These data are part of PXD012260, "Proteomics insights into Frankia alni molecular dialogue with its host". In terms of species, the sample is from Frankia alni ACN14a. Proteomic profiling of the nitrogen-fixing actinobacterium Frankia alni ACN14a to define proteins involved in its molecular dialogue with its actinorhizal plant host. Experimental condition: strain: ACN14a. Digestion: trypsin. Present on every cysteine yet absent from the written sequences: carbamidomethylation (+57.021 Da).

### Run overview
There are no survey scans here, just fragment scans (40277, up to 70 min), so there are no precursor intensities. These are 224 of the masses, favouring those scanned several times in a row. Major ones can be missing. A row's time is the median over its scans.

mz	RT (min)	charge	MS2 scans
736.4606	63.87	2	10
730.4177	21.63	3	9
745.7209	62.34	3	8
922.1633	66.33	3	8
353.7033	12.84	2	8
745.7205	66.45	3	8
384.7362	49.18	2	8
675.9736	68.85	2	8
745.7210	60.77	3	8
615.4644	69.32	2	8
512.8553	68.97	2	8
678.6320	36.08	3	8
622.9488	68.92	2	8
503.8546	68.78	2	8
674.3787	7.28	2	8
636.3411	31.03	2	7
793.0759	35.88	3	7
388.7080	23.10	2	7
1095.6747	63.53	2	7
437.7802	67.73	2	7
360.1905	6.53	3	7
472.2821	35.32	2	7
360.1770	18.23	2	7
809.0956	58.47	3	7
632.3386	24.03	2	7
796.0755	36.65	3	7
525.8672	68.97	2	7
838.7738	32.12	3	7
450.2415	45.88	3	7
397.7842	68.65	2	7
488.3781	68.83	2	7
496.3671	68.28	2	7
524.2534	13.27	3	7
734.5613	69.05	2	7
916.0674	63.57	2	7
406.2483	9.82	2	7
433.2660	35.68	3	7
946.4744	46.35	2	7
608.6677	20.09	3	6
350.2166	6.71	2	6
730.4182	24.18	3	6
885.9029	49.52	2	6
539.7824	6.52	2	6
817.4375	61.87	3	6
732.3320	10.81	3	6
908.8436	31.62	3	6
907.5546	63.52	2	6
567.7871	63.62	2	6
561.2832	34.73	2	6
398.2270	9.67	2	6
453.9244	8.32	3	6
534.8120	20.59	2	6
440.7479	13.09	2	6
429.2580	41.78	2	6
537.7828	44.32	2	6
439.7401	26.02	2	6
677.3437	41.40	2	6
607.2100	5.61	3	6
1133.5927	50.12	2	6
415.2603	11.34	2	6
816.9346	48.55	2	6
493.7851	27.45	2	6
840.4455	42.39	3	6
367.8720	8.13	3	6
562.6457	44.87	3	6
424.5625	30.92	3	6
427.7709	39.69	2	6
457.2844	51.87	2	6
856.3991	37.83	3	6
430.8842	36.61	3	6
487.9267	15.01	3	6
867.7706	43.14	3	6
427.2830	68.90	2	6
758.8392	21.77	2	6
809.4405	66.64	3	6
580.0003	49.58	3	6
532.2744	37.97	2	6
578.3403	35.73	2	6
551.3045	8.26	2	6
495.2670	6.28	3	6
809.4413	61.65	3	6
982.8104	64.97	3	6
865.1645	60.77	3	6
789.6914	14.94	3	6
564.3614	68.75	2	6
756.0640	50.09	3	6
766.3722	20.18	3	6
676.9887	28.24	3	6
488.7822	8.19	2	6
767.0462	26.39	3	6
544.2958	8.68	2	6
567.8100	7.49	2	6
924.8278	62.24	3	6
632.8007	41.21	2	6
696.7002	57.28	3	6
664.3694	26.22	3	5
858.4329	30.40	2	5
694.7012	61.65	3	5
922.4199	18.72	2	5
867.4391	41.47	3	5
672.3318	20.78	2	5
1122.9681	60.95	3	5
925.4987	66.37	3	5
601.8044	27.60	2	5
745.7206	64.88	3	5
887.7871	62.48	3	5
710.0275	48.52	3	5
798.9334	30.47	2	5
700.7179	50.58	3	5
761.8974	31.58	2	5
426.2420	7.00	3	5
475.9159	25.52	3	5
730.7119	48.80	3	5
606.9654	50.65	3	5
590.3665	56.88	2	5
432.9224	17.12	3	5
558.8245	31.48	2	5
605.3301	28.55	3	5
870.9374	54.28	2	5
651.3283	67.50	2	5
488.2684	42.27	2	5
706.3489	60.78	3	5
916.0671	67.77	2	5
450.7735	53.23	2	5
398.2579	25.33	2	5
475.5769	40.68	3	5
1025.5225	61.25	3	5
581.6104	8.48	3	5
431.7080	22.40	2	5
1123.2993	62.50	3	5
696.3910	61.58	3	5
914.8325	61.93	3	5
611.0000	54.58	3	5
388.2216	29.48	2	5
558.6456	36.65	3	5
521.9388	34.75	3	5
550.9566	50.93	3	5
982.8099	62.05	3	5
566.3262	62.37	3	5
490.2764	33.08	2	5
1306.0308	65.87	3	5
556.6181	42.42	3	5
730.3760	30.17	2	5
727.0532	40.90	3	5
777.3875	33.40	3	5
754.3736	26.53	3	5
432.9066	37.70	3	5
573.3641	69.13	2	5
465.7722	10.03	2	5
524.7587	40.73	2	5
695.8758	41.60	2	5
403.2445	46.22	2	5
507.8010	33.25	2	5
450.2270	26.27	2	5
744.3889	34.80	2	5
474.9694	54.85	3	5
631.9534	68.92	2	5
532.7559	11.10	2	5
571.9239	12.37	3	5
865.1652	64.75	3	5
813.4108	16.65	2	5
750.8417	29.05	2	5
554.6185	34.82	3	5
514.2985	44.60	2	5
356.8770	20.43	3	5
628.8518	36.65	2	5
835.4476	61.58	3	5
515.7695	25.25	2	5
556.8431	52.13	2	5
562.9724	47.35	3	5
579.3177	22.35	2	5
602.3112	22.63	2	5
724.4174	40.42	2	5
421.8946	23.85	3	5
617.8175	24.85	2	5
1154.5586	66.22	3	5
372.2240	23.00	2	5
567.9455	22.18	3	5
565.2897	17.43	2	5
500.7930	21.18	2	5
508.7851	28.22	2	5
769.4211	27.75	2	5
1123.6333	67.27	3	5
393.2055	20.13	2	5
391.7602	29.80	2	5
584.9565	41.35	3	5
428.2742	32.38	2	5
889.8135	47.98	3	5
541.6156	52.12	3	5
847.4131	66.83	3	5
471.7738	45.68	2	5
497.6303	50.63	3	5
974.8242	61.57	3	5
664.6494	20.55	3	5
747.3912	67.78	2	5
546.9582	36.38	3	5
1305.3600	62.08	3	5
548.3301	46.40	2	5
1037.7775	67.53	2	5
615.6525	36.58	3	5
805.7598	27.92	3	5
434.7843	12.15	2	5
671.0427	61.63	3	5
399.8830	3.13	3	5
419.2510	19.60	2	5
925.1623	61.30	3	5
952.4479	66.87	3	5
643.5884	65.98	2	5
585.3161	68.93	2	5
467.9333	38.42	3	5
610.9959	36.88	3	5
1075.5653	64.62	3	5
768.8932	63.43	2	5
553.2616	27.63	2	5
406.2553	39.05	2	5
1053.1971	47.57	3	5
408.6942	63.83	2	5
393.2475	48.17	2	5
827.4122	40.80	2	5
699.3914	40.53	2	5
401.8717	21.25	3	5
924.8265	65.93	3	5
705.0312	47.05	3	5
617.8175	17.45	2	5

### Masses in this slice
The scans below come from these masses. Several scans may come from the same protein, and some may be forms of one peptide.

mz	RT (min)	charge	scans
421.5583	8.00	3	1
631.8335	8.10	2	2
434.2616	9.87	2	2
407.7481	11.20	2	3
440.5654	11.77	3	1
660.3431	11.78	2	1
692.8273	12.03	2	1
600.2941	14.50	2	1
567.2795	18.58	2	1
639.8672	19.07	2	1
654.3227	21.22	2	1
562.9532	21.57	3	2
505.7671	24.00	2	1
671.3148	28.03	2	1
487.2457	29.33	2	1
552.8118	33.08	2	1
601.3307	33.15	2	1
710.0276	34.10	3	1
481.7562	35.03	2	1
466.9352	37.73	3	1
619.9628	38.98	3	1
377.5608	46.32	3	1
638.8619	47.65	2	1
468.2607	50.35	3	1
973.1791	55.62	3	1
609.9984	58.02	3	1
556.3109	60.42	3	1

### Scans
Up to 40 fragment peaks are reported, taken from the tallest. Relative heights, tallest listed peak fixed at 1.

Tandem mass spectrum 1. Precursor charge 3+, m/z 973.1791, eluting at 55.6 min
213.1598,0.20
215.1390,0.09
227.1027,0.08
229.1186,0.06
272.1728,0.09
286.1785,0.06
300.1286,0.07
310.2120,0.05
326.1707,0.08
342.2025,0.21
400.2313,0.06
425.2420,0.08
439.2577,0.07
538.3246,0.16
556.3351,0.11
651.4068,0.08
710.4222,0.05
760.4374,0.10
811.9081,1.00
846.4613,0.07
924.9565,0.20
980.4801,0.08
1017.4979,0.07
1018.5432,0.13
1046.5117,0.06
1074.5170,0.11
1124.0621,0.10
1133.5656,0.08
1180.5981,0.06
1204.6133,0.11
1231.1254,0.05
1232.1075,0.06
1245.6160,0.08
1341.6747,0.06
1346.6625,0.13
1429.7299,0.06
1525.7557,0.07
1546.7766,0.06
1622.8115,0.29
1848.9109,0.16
Potential peptides:
1. IVELTLVNGQPEPPSHADTAWLFQPR isolated at M+2	firm, 99%
Annotation:
- 272.1728: y(2)
- 400.2313: y(3)
- 846.4613: y(6)
- 1018.5432: y(8)
- 1133.5656: y(9)
- 1204.6133: y(10)
- 1341.6747: y(11)
- 1525.7557: y(13)
- 1622.8115: y(14)
- 811.9081: y(14)^2
- 1848.9109: y(16)
- 924.9565: y(16)^2
- 1017.4979: y(18)^2
- 1074.5170: y(19)^2
- 1124.0621: y(20)^2
- 1180.5981: y(21)^2
- 1231.1254: y(22)^2
- 213.1598: b(2)
- 342.2025: b(3)
- 556.3351: b(5)
- 980.4801: y(17)-NH3^2
- 538.3246: b(5)-H2O
- 651.4068: b(6)-H2O
- 215.1390: int(LT)
- 227.1027: int(PE)
- 229.1186: int(VE)
- 300.1286: int(NGQ)

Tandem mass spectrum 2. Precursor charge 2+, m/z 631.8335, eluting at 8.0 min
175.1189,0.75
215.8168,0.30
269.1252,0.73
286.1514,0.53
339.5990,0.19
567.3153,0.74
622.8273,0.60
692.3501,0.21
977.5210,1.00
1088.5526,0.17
Potential peptides:
1. ERPTAHPVAER	good, 90%
Annotation:
- 175.1189: y(1)
- 977.5210: y(9)
- 567.3153: y(10)^2
- 286.1514: b(2)
- 692.3501: b(6)
- 1088.5526: b(10)
- 269.1252: b(2)-NH3
- 622.8273: parent-H2O^2

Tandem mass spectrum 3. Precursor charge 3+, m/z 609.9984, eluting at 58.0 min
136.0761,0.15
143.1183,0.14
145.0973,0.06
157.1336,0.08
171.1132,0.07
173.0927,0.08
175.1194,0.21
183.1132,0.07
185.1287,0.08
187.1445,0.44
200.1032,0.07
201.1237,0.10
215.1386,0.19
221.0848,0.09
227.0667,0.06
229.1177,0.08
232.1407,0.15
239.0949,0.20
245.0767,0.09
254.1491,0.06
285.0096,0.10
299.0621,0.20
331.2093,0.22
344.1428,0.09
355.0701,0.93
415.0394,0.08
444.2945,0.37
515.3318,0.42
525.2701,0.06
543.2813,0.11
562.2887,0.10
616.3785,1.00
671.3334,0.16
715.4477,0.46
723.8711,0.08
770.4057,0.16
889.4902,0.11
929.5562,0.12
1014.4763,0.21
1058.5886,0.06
Potential peptides:
1. TLEQAQVEDVVTAIVGR	firm, 99%
Annotation:
- 175.1194: y(1)
- 232.1407: y(2)
- 331.2093: y(3)
- 444.2945: y(4)
- 515.3318: y(5)
- 616.3785: y(6)
- 715.4477: y(7)
- 1058.5886: y(10)
- 215.1386: b(2)
- 543.2813: b(5)
- 671.3334: b(6)
- 770.4057: b(7)
- 1014.4763: b(9)
- 525.2701: b(5)-H2O
- 187.1445: a(2)
- 145.0973: int(TA-CO)
- 157.1336: int(AI-CO)
- 173.0927: int(TA)
- 183.1132: int(VT-H2O)
- 185.1287: int(AI)
- 200.1032: int(QA)
- 201.1237: int(VT)
- 227.0667: int(ED-H2O)
- 229.1177: int(VE)
- 245.0767: int(ED)

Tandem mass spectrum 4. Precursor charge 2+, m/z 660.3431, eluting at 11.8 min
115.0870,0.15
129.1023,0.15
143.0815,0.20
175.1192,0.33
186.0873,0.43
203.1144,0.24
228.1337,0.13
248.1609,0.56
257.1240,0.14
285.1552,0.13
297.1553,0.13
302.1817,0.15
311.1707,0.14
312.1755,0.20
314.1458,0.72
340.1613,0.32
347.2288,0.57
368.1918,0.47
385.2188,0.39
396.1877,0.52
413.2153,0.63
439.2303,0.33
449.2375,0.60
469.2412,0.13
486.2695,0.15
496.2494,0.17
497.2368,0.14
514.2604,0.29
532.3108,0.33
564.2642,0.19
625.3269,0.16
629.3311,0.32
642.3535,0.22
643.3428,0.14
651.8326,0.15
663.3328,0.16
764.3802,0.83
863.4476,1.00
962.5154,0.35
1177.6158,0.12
Potential peptides:
1. AAGGTVVTVDHHR	firm, 99%
Annotation:
- 175.1192: y(1)
- 312.1755: y(2)
- 449.2375: y(3)
- 564.2642: y(4)
- 663.3328: y(5)
- 764.3802: y(6)
- 863.4476: y(7)
- 962.5154: y(8)
- 1177.6158: y(11)
- 143.0815: b(2)
- 257.1240: b(4)
- 340.1613: b(5)-H2O
- 439.2303: b(6)-H2O
- 115.0870: a(2)
- 651.8326: parent-NH3^2
- 186.0873: int(AGG)

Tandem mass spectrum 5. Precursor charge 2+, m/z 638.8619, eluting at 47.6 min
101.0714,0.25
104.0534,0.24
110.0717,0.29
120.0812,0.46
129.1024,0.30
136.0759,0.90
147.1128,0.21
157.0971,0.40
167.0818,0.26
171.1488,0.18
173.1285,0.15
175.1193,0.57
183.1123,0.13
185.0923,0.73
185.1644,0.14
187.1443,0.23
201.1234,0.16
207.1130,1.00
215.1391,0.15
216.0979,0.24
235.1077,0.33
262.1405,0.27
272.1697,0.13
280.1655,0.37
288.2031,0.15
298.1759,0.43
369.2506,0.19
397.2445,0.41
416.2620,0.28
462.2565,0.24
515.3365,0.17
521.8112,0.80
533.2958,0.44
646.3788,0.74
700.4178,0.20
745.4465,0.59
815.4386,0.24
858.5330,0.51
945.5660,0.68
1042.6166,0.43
Potential peptides:
1. YAPSLVIATVDK	firm, 99%
Annotation:
- 147.1128: y(1)
- 262.1405: y(2)
- 462.2565: y(4)
- 533.2958: y(5)
- 646.3788: y(6)
- 745.4465: y(7)
- 858.5330: y(8)
- 945.5660: y(9)
- 1042.6166: y(10)
- 521.8112: y(10)^2
- 235.1077: b(2)
- 129.1024: y(1)-H2O
- 207.1130: a(2)
- 157.0971: int(PS-CO)
- 167.0818: int(PS-H2O)
- 173.1285: int(SL-CO)
- 183.1123: int(SL-H2O)
- 185.0923: int(PS)
- 201.1234: int(SL)
- 280.1655: int(PSL-H2O)
- 298.1759: int(PSL)
- 397.2445: int(PSLV)
- 136.0759: immonium Y

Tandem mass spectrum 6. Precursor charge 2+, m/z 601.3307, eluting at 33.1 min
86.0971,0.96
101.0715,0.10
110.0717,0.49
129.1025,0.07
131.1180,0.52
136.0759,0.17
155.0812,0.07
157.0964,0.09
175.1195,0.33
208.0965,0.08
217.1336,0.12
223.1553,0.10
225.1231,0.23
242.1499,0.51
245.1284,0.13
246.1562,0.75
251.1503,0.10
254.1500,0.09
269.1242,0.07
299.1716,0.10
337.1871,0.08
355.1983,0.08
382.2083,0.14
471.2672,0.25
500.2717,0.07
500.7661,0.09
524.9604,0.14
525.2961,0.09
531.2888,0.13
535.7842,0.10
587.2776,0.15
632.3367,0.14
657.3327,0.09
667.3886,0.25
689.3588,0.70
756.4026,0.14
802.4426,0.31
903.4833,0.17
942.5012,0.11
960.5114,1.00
Potential peptides:
1. LQGTIGTGLDAR	firm, 99%
Annotation:
- 175.1195: y(1)
- 246.1562: y(2)
- 531.2888: y(5)
- 632.3367: y(6)
- 689.3588: y(7)
- 802.4426: y(8)
- 903.4833: y(9)
- 960.5114: y(10)
- 242.1499: b(2)
- 299.1716: b(3)
- 942.5012: y(10)-H2O
- 535.7842: y(11)-H2O^2
- 225.1231: b(2)-NH3
- 382.2083: b(4)-H2O
- 86.0971: immonium L/I
- 101.0715: immonium Q

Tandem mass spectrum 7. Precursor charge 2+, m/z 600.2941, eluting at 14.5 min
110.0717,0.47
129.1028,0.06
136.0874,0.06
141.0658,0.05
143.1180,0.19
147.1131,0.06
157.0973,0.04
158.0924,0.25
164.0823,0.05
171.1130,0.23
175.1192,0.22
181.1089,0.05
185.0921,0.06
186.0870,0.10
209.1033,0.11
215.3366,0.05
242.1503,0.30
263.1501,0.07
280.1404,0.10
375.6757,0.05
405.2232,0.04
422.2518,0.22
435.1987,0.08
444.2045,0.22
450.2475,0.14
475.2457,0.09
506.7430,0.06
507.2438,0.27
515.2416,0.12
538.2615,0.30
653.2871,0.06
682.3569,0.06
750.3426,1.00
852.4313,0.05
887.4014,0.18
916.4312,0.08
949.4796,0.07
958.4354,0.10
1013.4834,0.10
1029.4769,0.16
Potential peptides:
1. AVAAHPDAYER	firm, 99%
Annotation:
- 175.1192: y(1)
- 538.2615: y(4)
- 653.2871: y(5)
- 750.3426: y(6)
- 375.6757: y(6)^2
- 887.4014: y(7)
- 444.2045: y(7)^2
- 958.4354: y(8)
- 1029.4769: y(9)
- 515.2416: y(9)^2
- 171.1130: b(2)
- 242.1503: b(3)
- 450.2475: b(5)
- 158.0924: y(1)-NH3
- 435.1987: y(7)-H2O^2
- 143.1180: a(2)
- 422.2518: a(5)
- 181.1089: int(AH-CO)
- 209.1033: int(AH)
- 280.1404: int(AAH)
- 110.0717: immonium H

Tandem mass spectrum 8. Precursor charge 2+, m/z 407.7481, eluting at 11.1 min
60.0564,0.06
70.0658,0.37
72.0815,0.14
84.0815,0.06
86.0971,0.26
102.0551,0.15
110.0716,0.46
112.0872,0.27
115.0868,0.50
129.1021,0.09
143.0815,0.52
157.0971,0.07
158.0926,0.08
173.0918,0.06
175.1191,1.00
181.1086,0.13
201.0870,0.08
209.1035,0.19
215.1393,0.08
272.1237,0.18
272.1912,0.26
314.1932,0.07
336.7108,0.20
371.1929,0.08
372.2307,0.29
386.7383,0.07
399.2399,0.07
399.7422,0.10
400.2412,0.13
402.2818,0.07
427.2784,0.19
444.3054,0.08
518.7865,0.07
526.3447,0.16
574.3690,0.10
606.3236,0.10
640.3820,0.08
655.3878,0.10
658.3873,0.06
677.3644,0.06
Potential peptides:
1. AAEVLRR	good, 90%
2. AAEVIRR	speculative, 10%
These differ only by I and L, which have the same mass.
Annotation for the first candidate:
- 175.1191: y(1)
- 444.3054: y(3)
- 272.1912: y(4)^2
- 336.7108: y(5)^2
- 372.2307: y(6)^2
- 143.0815: b(2)
- 272.1237: b(3)
- 371.1929: b(4)
- 640.3820: b(6)
- 158.0926: y(1)-NH3
- 314.1932: y(2)-NH3
- 427.2784: y(3)-NH3
- 526.3447: y(4)-NH3
- 655.3878: y(5)-NH3
- 115.0868: a(2)
- 399.2399: parent-NH3^2
- 173.0918: int(AE-CO)
- 201.0870: int(AE)
- 72.0815: immonium V
- 86.0971: immonium L/I
- 102.0551: immonium E
- 112.0872: immonium R-NH3

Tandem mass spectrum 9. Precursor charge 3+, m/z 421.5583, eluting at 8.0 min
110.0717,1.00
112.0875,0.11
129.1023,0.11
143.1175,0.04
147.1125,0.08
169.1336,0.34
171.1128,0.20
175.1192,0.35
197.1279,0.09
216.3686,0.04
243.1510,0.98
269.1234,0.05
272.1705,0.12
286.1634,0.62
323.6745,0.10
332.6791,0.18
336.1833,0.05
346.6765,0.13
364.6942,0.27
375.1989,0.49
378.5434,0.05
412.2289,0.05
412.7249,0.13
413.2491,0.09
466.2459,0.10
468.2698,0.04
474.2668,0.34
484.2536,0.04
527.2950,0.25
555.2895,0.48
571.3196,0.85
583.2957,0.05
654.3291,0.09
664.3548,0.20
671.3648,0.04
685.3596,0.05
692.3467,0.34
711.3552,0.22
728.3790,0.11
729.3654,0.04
Potential peptides:
1. ERPTAHPVAER	firm, 99%
Annotation:
- 175.1192: y(1)
- 375.1989: y(3)
- 474.2668: y(4)
- 571.3196: y(5)
- 286.1634: y(5)^2
- 378.5434: y(10)^3
- 484.2536: b(4)
- 555.2895: b(5)
- 692.3467: b(6)
- 346.6765: b(6)^2
- 269.1234: b(2)-NH3
- 527.2950: a(5)
- 664.3548: a(6)
- 143.1175: int(VA-CO)
- 169.1336: int(PV-CO)
- 171.1128: int(VA)
- 197.1279: int(PV)
- 110.0717: immonium H
- 112.0875: immonium R-NH3

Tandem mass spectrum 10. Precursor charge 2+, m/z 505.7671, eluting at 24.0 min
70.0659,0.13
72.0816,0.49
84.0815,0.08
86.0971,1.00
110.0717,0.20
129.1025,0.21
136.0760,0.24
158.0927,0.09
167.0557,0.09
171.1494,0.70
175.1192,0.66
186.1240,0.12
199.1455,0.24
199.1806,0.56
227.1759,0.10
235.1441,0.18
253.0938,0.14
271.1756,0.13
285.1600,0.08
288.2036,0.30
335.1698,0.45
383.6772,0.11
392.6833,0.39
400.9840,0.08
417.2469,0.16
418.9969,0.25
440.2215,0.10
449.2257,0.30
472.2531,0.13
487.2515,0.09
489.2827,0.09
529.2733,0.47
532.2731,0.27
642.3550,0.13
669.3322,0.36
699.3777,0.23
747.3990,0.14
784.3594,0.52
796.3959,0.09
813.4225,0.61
Potential peptides:
1. LLDHDELR	firm, 99%
Annotation:
- 175.1192: y(1)
- 288.2036: y(2)
- 417.2469: y(3)
- 532.2731: y(4)
- 669.3322: y(5)
- 335.1698: y(5)^2
- 784.3594: y(6)
- 392.6833: y(6)^2
- 449.2257: y(7)^2
- 227.1759: b(2)
- 158.0927: y(1)-NH3
- 271.1756: y(2)-NH3
- 383.6772: y(6)-H2O^2
- 440.2215: y(7)-H2O^2
- 199.1806: a(2)
- 253.0938: int(DH)
- 86.0971: immonium L/I
- 110.0717: immonium H
Probably mixed in: VVNGLGPAER (2+), giving b(2) 199.1455, y(4) 472.2531, y(5) 529.2733, y(6) 642.3550, y(7) 699.3777, y(8) 813.4225

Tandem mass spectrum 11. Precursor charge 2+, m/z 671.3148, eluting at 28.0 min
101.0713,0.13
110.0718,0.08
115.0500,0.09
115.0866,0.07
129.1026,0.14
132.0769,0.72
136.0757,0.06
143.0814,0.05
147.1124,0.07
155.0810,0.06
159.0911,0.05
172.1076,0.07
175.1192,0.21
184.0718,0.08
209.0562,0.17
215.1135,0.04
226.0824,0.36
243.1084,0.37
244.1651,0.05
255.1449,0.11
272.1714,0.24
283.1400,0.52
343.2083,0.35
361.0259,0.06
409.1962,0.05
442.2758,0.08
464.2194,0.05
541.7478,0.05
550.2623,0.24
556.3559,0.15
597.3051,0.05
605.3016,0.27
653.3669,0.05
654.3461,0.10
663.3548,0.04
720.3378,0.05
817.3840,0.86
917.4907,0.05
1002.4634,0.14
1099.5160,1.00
Potential peptides:
1. NQPGQPDFDAPR	firm, 99%
Annotation:
- 175.1192: y(1)
- 272.1714: y(2)
- 343.2083: y(3)
- 605.3016: y(5)
- 720.3378: y(6)
- 817.3840: y(7)
- 409.1962: y(7)^2
- 1002.4634: y(9)
- 1099.5160: y(10)
- 550.2623: y(10)^2
- 243.1084: b(2)
- 255.1449: y(2)-NH3
- 464.2194: y(8)-H2O^2
- 541.7478: y(10)-NH3^2
- 226.0824: b(2)-NH3
- 215.1135: a(2)
- 155.0810: int(PG)
- 283.1400: int(QPG)
- 101.0713: immonium Q

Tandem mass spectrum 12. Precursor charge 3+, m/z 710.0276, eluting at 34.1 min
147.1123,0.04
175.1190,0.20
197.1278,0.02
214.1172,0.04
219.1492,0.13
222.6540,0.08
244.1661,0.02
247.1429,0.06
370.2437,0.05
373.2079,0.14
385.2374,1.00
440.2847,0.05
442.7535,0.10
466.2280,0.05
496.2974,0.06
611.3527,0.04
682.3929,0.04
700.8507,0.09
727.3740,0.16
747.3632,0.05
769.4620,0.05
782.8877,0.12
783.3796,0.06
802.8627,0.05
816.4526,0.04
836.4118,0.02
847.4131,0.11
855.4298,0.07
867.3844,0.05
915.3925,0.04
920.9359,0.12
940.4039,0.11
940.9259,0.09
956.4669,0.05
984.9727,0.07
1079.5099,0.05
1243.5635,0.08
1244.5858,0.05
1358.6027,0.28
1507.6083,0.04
Potential peptides:
1. LRDAGVDGAICDDPVEIRR isolated at M+1	good, 90%
Annotation:
- 175.1190: y(1)
- 222.6540: y(3)^2
- 769.4620: y(6)
- 385.2374: y(6)^2
- 442.7535: y(7)^2
- 700.8507: y(12)^2
- 836.4118: y(15)^2
- 727.3740: b(7)
- 855.4298: b(9)
- 1243.5635: b(12)
- 1358.6027: b(13)
- 920.9359: y(17)-NH3^2
- 197.1278: int(PV)

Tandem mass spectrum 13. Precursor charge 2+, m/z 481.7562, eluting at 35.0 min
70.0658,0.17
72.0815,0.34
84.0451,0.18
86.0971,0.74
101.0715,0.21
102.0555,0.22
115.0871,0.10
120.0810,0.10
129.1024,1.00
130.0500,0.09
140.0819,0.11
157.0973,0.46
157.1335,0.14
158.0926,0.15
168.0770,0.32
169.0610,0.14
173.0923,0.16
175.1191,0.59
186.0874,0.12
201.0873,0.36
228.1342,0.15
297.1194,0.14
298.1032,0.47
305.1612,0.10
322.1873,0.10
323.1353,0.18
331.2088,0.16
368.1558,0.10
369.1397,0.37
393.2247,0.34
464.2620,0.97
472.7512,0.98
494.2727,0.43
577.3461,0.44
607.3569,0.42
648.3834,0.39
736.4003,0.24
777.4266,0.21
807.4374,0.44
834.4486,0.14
Potential peptides:
1. QGEALAAFR	firm, 99%
Annotation:
- 175.1191: y(1)
- 322.1873: y(2)
- 393.2247: y(3)
- 464.2620: y(4)
- 577.3461: y(5)
- 648.3834: y(6)
- 777.4266: y(7)
- 834.4486: y(8)
- 186.0874: b(2)
- 305.1612: y(2)-NH3
- 168.0770: b(2)-H2O
- 169.0610: b(2)-NH3
- 297.1194: b(3)-H2O
- 298.1032: b(3)-NH3
- 368.1558: b(4)-H2O
- 369.1397: b(4)-NH3
- 101.0715: a(1)
- 158.0926: a(2)
- 472.7512: parent-H2O^2
- 173.0923: int(EA-CO)
- 201.0873: int(EA)
- 84.0451: immonium E-H2O
- 86.0971: immonium L/I
- 102.0555: immonium E
- 120.0810: immonium F
Probably mixed in: GVAEIYGVR (2+), giving b(2) 157.0973, b(3) 228.1342, y(3) 331.2088, y(4) 494.2727, y(5) 607.3569, y(6) 736.4003, y(7) 807.4374

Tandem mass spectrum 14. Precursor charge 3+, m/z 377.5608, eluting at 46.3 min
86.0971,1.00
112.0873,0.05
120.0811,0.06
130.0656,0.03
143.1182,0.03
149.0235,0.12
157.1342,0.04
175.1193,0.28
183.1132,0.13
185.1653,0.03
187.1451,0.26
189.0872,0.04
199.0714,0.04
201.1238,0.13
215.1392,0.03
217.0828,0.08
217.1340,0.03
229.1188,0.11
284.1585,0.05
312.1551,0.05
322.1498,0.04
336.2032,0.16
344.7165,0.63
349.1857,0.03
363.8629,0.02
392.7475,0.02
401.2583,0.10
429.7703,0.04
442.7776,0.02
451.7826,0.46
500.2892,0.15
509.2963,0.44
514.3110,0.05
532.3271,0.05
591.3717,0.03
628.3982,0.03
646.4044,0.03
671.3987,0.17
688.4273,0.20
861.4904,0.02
Potential peptides:
1. LDTLPFLRR	firm, 99%
Annotation:
- 175.1193: y(1)
- 591.3717: y(4)
- 688.4273: y(5)
- 344.7165: y(5)^2
- 401.2583: y(6)^2
- 451.7826: y(7)^2
- 509.2963: y(8)^2
- 229.1188: b(2)
- 671.3987: y(5)-NH3
- 336.2032: y(5)-NH3^2
- 392.7475: y(6)-NH3^2
- 442.7776: y(7)-H2O^2
- 500.2892: y(8)-H2O^2
- 312.1551: b(3)-H2O
- 201.1238: a(2)
- 187.1451: int(TL-CO)
- 189.0872: int(DT-CO)
- 199.0714: int(DT-H2O)
- 215.1392: int(TL)
- 217.0828: int(DT)
- 514.3110: int(PFLR)
- 86.0971: immonium L/I
- 112.0873: immonium R-NH3
- 120.0811: immonium F

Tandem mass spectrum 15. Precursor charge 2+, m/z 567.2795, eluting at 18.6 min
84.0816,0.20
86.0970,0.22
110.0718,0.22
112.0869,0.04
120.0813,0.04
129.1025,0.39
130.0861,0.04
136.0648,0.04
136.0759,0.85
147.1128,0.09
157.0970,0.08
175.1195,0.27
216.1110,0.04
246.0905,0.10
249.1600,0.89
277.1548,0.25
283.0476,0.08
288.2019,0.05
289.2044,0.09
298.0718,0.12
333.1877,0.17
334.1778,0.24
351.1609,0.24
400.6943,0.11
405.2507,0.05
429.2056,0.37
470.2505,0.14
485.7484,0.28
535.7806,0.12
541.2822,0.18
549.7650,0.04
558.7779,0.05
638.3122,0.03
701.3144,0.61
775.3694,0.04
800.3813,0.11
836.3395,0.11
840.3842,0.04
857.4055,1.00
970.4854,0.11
Potential peptides:
1. YLGVCAHGTR	firm, 99%
Annotation:
- 175.1195: y(1)
- 333.1877: y(3)
- 470.2505: y(4)
- 541.2822: y(5)
- 701.3144: y(6)
- 351.1609: y(6)^2
- 800.3813: y(7)
- 400.6943: y(7)^2
- 857.4055: y(8)
- 429.2056: y(8)^2
- 970.4854: y(9)
- 485.7484: y(9)^2
- 277.1548: b(2)
- 334.1778: b(3)
- 840.3842: b(8)-H2O
- 249.1600: a(2)
- 129.1025: int(GV-CO)
- 157.0970: int(GV)
- 86.0970: immonium L/I
- 110.0718: immonium H
- 112.0869: immonium R-NH3
- 136.0759: immonium Y

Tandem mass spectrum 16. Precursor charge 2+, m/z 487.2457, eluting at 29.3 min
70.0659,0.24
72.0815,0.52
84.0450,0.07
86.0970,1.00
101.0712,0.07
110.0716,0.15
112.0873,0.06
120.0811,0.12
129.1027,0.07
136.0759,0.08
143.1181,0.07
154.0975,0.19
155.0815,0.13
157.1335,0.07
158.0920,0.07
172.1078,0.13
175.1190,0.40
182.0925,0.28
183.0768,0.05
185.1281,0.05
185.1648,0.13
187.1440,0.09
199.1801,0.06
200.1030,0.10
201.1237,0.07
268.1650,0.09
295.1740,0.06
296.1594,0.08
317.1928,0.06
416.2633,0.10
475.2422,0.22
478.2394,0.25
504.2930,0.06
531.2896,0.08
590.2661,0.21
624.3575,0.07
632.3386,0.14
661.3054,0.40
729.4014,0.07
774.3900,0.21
Potential peptides:
1. QAIADNWR	firm, 99%
Annotation:
- 175.1190: y(1)
- 475.2422: y(3)
- 590.2661: y(4)
- 661.3054: y(5)
- 774.3900: y(6)
- 200.1030: b(2)
- 158.0920: y(1)-NH3
- 182.0925: b(2)-H2O
- 183.0768: b(2)-NH3
- 295.1740: b(3)-H2O
- 296.1594: b(3)-NH3
- 101.0712: a(1)
- 172.1078: a(2)
- 478.2394: parent-H2O^2
- 157.1335: int(AI-CO)
- 185.1281: int(AI)
- 84.0450: immonium Q-NH3
- 86.0970: immonium L/I
- 112.0873: immonium R-NH3

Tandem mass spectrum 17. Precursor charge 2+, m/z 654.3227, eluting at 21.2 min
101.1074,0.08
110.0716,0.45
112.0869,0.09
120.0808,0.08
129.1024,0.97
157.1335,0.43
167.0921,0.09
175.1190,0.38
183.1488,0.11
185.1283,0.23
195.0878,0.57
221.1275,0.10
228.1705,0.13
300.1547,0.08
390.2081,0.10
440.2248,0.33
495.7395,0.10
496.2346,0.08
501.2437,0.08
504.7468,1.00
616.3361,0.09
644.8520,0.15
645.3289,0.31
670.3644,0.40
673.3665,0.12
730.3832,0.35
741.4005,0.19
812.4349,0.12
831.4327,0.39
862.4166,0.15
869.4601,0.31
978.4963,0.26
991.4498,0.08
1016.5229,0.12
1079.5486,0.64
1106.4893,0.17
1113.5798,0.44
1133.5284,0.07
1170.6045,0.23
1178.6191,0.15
Potential peptides:
1. ALDEGFREQSR	firm, 99%
Annotation:
- 175.1190: y(1)
- 390.2081: y(3)
- 440.2248: y(7)^2
- 504.7468: y(8)^2
- 185.1283: b(2)
- 300.1547: b(3)
- 1133.5284: b(10)
- 501.2437: y(4)-H2O
- 862.4166: y(7)-NH3
- 991.4498: y(8)-NH3
- 495.7395: y(8)-H2O^2
- 496.2346: y(8)-NH3^2
- 1106.4893: y(9)-NH3
- 157.1335: a(2)
- 112.0869: immonium R-NH3
- 120.0808: immonium F
Probably mixed in: KVTFTGGPATATR (2+), giving b(2) 228.1705, y(6) 616.3361, y(7) 673.3665, y(8) 730.3832, y(9) 831.4327, y(10) 978.4963, y(11) 1079.5486, y(12) 1178.6191

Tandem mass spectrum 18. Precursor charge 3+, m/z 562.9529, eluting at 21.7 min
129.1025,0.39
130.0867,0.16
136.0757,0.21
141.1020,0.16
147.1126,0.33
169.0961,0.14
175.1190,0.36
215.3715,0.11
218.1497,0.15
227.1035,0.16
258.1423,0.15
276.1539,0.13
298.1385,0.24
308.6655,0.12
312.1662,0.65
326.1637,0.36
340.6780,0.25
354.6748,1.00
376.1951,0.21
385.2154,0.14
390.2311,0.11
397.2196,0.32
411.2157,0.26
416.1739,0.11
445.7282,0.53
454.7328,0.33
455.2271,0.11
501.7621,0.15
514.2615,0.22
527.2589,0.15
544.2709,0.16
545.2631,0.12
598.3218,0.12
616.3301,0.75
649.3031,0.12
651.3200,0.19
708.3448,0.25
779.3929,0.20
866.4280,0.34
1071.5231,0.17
Potential peptides:
1. LRDEHGLSYPEATAK	firm, 99%
Annotation:
- 147.1126: y(1)
- 218.1497: y(2)
- 390.2311: y(4)
- 616.3301: y(6)
- 308.6655: y(6)^2
- 779.3929: y(7)
- 866.4280: y(8)
- 385.2154: b(3)
- 514.2615: b(4)
- 651.3200: b(5)
- 326.1637: b(5)^2
- 708.3448: b(6)
- 354.6748: b(6)^2
- 411.2157: b(7)^2
- 454.7328: b(8)^2
- 1071.5231: b(9)
- 129.1025: y(1)-H2O
- 130.0867: y(1)-NH3
- 598.3218: y(6)-H2O
- 445.7282: b(8)-H2O^2
- 527.2589: b(9)-H2O^2
- 227.1035: int(PE)
- 258.1423: int(GLS)
- 298.1385: int(PEA)
- 136.0757: immonium Y

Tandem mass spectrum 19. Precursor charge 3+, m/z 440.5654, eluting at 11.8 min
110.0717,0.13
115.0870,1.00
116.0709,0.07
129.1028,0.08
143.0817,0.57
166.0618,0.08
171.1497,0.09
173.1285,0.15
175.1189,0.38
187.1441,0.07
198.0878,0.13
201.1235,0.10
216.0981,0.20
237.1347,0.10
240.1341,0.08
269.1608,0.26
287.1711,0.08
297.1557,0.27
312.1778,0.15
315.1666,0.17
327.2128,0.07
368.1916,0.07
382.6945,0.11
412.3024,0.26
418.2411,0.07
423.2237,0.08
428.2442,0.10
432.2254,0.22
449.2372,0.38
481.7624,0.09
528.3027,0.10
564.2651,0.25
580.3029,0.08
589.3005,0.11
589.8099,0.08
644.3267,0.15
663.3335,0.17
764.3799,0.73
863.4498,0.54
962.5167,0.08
Same neutral mass as scan 4, in a different charge state and at about the same time. Recurring here: that scan's y(1), y(2), y(3), y(4), y(5), y(6), y(7) and y(8).
Potential peptides:
1. AAGGTVVTVDHHR	firm, 99%
Annotation:
- 175.1189: y(1)
- 312.1778: y(2)
- 449.2372: y(3)
- 564.2651: y(4)
- 663.3335: y(5)
- 764.3799: y(6)
- 382.6945: y(6)^2
- 863.4498: y(7)
- 432.2254: y(7)^2
- 962.5167: y(8)
- 481.7624: y(8)^2
- 143.0817: b(2)
- 423.2237: y(7)-H2O^2
- 580.3029: y(11)-H2O^2
- 115.0870: a(2)
- 173.1285: int(TV-CO)
- 198.0878: int(GGT-H2O)
- 201.1235: int(TV)
- 216.0981: int(GGT)
- 315.1666: int(GGTV)
- 110.0717: immonium H

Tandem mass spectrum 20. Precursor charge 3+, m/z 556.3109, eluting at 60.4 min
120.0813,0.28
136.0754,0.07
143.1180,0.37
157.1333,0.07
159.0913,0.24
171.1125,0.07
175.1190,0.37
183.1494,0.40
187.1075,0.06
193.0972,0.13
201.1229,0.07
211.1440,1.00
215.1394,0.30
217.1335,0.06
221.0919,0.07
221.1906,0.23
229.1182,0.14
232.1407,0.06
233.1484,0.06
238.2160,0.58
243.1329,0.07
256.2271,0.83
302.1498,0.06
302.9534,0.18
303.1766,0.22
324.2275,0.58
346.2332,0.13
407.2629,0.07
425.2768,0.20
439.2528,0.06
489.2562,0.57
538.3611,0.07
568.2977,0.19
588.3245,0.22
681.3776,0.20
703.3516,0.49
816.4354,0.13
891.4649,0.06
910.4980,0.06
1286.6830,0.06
Potential peptides:
1. GIPLLDEILDVWAGR	firm, 99%
Annotation:
- 175.1190: y(1)
- 232.1407: y(2)
- 303.1766: y(3)
- 489.2562: y(4)
- 588.3245: y(5)
- 703.3516: y(6)
- 816.4354: y(7)
- 1286.6830: y(11)
- 171.1125: b(2)
- 143.1180: a(2)
- 324.2275: int(IPL)
- 439.2528: int(PLLD)
- 568.2977: int(PLLDE)
- 681.3776: int(PLLDEI)
- 159.0913: immonium W

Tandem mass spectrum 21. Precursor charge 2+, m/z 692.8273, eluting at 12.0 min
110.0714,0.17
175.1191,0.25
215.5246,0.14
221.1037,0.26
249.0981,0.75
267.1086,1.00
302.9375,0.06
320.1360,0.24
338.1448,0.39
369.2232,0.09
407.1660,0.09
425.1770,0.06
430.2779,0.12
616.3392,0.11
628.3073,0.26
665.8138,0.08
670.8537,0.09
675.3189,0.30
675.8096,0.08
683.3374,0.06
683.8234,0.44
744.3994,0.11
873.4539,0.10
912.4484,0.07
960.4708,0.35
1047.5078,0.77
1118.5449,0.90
Potential peptides:
1. EHWGMPPVFER	good, 90%
Annotation:
- 175.1191: y(1)
- 744.3994: y(6)
- 1118.5449: y(9)
- 628.3073: y(10)^2
- 267.1086: b(2)
- 249.0981: b(2)-H2O
- 683.8234: parent-H2O^2
- 110.0714: immonium H

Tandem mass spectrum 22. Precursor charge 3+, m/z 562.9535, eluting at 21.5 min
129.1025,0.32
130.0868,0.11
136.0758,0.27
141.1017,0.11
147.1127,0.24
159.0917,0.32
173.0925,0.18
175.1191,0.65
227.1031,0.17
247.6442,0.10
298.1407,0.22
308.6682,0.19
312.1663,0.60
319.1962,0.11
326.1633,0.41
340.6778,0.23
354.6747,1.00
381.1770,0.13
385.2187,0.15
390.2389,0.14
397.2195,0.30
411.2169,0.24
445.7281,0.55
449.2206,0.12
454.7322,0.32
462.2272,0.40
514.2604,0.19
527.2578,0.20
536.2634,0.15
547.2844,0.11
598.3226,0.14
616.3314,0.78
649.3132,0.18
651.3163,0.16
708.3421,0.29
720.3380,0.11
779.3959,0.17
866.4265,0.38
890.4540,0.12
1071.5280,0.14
The same precursor as scan 18 and at about the same time. Recurring here: that scan's b(8)^2, b(9), y(1), y(4), y(6), y(6)^2, y(7) and y(8).
Potential peptides:
1. LRDEHGLSYPEATAK	firm, 99%
Annotation:
- 147.1127: y(1)
- 319.1962: y(3)
- 390.2389: y(4)
- 616.3314: y(6)
- 308.6682: y(6)^2
- 779.3959: y(7)
- 866.4265: y(8)
- 385.2187: b(3)
- 514.2604: b(4)
- 651.3163: b(5)
- 326.1633: b(5)^2
- 708.3421: b(6)
- 354.6747: b(6)^2
- 411.2169: b(7)^2
- 454.7322: b(8)^2
- 1071.5280: b(9)
- 536.2634: b(9)^2
- 649.3132: b(11)^2
- 129.1025: y(1)-H2O
- 130.0868: y(1)-NH3
- 598.3226: y(6)-H2O
- 890.4540: b(8)-H2O
- 445.7281: b(8)-H2O^2
- 527.2578: b(9)-H2O^2
- 173.0925: int(AT)
- 227.1031: int(PE)
- 298.1407: int(PEA)
- 136.0758: immonium Y

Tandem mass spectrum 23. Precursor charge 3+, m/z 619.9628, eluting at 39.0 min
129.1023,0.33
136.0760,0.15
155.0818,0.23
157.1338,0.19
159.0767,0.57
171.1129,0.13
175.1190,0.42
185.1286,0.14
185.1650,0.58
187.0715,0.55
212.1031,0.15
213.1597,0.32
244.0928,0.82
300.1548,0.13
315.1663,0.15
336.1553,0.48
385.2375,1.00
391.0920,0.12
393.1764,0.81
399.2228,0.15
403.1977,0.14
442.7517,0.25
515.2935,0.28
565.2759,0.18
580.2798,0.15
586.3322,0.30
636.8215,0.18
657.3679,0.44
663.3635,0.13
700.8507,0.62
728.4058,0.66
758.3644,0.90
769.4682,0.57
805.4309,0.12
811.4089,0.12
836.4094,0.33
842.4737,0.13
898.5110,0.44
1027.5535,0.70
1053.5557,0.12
Potential peptides:
1. DAGVDGAICDDPVEIRR	firm, 99%
Annotation:
- 175.1190: y(1)
- 769.4682: y(6)
- 385.2375: y(6)^2
- 442.7517: y(7)^2
- 580.2798: y(9)^2
- 636.8215: y(10)^2
- 700.8507: y(12)^2
- 758.3644: y(13)^2
- 836.4094: y(15)^2
- 187.0715: b(2)
- 244.0928: b(3)
- 159.0767: a(2)
- 157.1338: int(AI-CO)
- 185.1286: int(AI)
- 391.0920: int(CDD)
Probably mixed in: VIEGLAAAGVSPR (2+), giving b(2) 213.1597, b(4) 399.2228, y(5) 515.2935, y(6) 586.3322, y(7) 657.3679, y(8) 728.4058, y(10) 898.5110, y(11) 1027.5535

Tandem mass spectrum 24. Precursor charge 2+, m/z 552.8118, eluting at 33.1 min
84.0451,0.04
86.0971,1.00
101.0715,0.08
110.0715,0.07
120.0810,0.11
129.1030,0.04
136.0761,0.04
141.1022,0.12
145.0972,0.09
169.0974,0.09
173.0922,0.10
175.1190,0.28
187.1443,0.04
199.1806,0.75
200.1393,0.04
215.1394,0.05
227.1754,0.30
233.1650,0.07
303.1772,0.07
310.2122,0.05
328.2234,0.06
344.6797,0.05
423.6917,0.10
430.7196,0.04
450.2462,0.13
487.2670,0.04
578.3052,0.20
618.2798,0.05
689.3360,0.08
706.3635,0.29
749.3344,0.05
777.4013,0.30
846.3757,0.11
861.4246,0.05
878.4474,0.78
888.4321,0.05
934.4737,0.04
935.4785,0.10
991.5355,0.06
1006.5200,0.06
Potential peptides:
1. LLTAQQFQR	firm, 99%
Annotation:
- 175.1190: y(1)
- 303.1772: y(2)
- 450.2462: y(3)
- 578.3052: y(4)
- 706.3635: y(5)
- 777.4013: y(6)
- 878.4474: y(7)
- 991.5355: y(8)
- 227.1754: b(2)
- 328.2234: b(3)
- 689.3360: y(5)-NH3
- 861.4246: y(7)-NH3
- 430.7196: y(7)-H2O^2
- 487.2670: y(8)-H2O^2
- 310.2122: b(3)-H2O
- 199.1806: a(2)
- 145.0972: int(TA-CO)
- 173.0922: int(TA)
- 187.1443: int(LT-CO)
- 215.1394: int(LT)
- 84.0451: immonium Q-NH3
- 86.0971: immonium L/I
- 101.0715: immonium Q
- 120.0810: immonium F

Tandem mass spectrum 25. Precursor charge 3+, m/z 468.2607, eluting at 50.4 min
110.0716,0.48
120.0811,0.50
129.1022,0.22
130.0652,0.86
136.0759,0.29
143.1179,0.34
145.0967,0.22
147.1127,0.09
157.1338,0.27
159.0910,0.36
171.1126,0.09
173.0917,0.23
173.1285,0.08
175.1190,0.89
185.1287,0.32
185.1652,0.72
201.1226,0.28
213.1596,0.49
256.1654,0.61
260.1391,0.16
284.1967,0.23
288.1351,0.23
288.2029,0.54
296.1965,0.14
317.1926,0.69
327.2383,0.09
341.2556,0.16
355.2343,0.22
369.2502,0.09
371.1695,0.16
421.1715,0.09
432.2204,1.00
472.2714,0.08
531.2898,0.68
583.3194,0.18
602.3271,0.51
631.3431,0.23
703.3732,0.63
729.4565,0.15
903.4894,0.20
Potential peptides:
1. LVTWTVTAVDAAR	firm, 99%
Annotation:
- 175.1190: y(1)
- 317.1926: y(3)
- 432.2204: y(4)
- 531.2898: y(5)
- 602.3271: y(6)
- 703.3732: y(7)
- 903.4894: y(9)
- 213.1596: b(2)
- 296.1965: b(3)-H2O
- 583.3194: b(5)-H2O
- 185.1652: a(2)
- 143.1179: int(AV-CO)
- 145.0967: int(TA-CO)
- 171.1126: int(AV)
- 173.0917: int(TA)
- 173.1285: int(VT-CO)
- 201.1226: int(VT)
- 260.1391: int(TW-CO)
- 288.1351: int(TW)
- 159.0910: immonium W

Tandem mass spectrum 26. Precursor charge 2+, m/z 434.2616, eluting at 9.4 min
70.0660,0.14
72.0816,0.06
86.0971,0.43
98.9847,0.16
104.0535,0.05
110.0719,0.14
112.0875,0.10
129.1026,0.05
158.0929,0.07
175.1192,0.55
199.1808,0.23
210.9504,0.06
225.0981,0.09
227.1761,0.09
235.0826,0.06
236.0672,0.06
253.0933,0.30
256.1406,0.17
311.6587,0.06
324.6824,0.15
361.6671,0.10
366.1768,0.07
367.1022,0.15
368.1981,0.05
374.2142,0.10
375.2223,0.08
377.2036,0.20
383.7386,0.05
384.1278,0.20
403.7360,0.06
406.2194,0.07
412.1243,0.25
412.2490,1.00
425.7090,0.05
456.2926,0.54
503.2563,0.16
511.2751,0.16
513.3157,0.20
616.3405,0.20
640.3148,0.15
Potential peptides:
1. TPRPAAVR	fair, 65%
Annotation:
- 175.1192: y(1)
- 513.3157: y(5)
- 383.7386: y(7)^2
- 158.0929: y(1)-NH3
- 375.2223: y(7)-NH3^2
- 70.0660: immonium P
- 72.0816: immonium V
- 112.0875: immonium R-NH3

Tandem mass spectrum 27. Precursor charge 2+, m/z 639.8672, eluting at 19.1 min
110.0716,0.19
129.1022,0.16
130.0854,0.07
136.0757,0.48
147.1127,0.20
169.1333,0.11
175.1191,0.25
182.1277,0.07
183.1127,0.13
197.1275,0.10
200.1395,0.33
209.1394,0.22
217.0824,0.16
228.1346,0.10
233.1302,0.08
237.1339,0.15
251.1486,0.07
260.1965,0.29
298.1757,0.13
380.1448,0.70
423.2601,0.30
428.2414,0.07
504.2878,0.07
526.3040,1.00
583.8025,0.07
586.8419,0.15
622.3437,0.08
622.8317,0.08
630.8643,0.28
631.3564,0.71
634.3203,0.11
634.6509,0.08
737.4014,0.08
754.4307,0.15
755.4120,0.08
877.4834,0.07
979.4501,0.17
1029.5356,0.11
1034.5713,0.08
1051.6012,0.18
Potential peptides:
1. QVPVTPATPGRR	good, 90%
Annotation:
- 175.1191: y(1)
- 754.4307: y(7)
- 428.2414: y(8)^2
- 1051.6012: y(10)
- 526.3040: y(10)^2
- 228.1346: b(2)
- 737.4014: y(7)-NH3
- 1034.5713: y(10)-NH3
- 200.1395: a(2)
- 630.8643: parent-H2O^2
- 631.3564: parent-NH3^2
- 169.1333: int(VP-CO)
- 197.1275: int(VP)
- 298.1757: int(PVT)

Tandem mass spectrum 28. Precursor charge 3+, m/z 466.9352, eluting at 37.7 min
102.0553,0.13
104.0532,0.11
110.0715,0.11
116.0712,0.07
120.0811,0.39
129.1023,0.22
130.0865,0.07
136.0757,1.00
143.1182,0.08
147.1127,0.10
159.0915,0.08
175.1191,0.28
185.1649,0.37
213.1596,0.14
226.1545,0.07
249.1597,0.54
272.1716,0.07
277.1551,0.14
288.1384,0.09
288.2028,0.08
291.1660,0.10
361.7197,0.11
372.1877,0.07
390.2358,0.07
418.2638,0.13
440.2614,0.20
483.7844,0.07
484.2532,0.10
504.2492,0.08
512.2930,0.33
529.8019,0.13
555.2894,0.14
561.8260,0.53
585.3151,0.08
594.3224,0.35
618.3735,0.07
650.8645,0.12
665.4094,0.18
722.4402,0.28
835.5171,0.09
Potential peptides:
1. YLVGMLGPKPAPR	firm, 99%
Annotation:
- 175.1191: y(1)
- 272.1716: y(2)
- 440.2614: y(4)
- 665.4094: y(6)
- 722.4402: y(7)
- 361.7197: y(7)^2
- 835.5171: y(8)
- 418.2638: y(8)^2
- 483.7844: y(9)^2
- 512.2930: y(10)^2
- 561.8260: y(11)^2
- 618.3735: y(12)^2
- 277.1551: b(2)
- 249.1597: a(2)
- 185.1649: int(LV-CO)
- 213.1596: int(LV)
- 226.1545: int(PK)
- 288.1384: int(VGM)
- 104.0532: immonium M
- 136.0757: immonium Y

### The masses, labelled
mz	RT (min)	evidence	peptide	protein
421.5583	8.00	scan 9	ERPTAHPVAER	Helicase C-terminal domain-containing protein (Q0RU06)
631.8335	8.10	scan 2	ERPTAHPVAER	Helicase C-terminal domain-containing protein (Q0RU06)
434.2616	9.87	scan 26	TPRPAAVR (uncertain)	Uncharacterized protein (Q0RIG3), if the peptide is right
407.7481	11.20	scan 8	AAEVLRR	Helicase C-terminal domain-containing protein (Q0RU06)
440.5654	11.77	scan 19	AAGGTVVTVDHHR	Secreted protein (Q0RUN4)
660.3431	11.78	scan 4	AAGGTVVTVDHHR	Secreted protein (Q0RUN4)
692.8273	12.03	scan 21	EHWGMPPVFER	Uncharacterized protein (Q0RIG3)
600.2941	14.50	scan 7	AVAAHPDAYER	Uncharacterized protein (Q0RIG3)
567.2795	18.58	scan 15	YLGVCAHGTR	Helicase C-terminal domain-containing protein (Q0RU06)
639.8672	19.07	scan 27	QVPVTPATPGRR	Helicase C-terminal domain-containing protein (Q0RU06)
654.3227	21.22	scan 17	ALDEGFREQSR	Secreted protein (Q0RUN4)
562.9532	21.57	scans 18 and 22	LRDEHGLSYPEATAK	Helicase C-terminal domain-containing protein (Q0RU06)
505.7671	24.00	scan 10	LLDHDELR	mutT
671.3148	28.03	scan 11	NQPGQPDFDAPR	GP-PDE domain-containing protein (Q0RD52)
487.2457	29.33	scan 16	QAIADNWR	Helicase C-terminal domain-containing protein (Q0RU06)
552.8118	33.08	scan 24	LLTAQQFQR	Helicase C-terminal domain-containing protein (Q0RU06)
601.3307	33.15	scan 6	LQGTIGTGLDAR	Helicase C-terminal domain-containing protein (Q0RU06)
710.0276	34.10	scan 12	LRDAGVDGAICDDPVEIRR isolated at M+1	GP-PDE domain-containing protein (Q0RD52)
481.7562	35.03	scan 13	QGEALAAFR	Helicase C-terminal domain-containing protein (Q0RU06)
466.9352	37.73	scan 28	YLVGMLGPKPAPR	Helicase C-terminal domain-containing protein (Q0RU06)
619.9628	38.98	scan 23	DAGVDGAICDDPVEIRR	GP-PDE domain-containing protein (Q0RD52)
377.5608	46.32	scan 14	LDTLPFLRR	Secreted protein (Q0RUN4)
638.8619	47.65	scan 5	YAPSLVIATVDK	Helicase C-terminal domain-containing protein (Q0RU06)
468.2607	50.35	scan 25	LVTWTVTAVDAAR	GP-PDE domain-containing protein (Q0RD52)
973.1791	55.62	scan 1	IVELTLVNGQPEPPSHADTAWLFQPR isolated at M+2	Helicase C-terminal domain-containing protein (Q0RU06)
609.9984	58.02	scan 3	TLEQAQVEDVVTAIVGR	Secreted protein (Q0RUN4)
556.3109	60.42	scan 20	GIPLLDEILDVWAGR	GP-PDE domain-containing protein (Q0RD52)

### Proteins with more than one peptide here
- Scans 1, 2, 5, 6, 8, 9, 13, 15, 16, 18, 22, 24, 27 and 28: 12 peptides of Helicase C-terminal domain-containing protein (FRAAL0262, Q0RU06). These scans cover residues 92-104, 245-270, 445-453, 471-485, 555-566, 582-590, 597-603, 721-732, 885-906, 1020-1027 and 1039-1049 of its 1340 residues.
- Scans 3, 4, 14, 17 and 19: 4 peptides of Secreted protein (FRAAL0022, Q0RUN4). These scans cover residues 57-69, 93-118 and 184-194 of its 205 residues.
- Scans 7 and 21: 2 peptides of Uncharacterized protein (FRAAL4064, Q0RIG3). These scans cover residues 95-105 and 219-229 of its 335 residues. Scan 26 may belong here too.
- Scans 11, 12, 20, 23 and 25: 5 peptides of GP-PDE domain-containing protein (FRAAL5997, Q0RD52). These scans cover residues 52-66, 75-86, 190-202 and 204-222 of its 272 residues.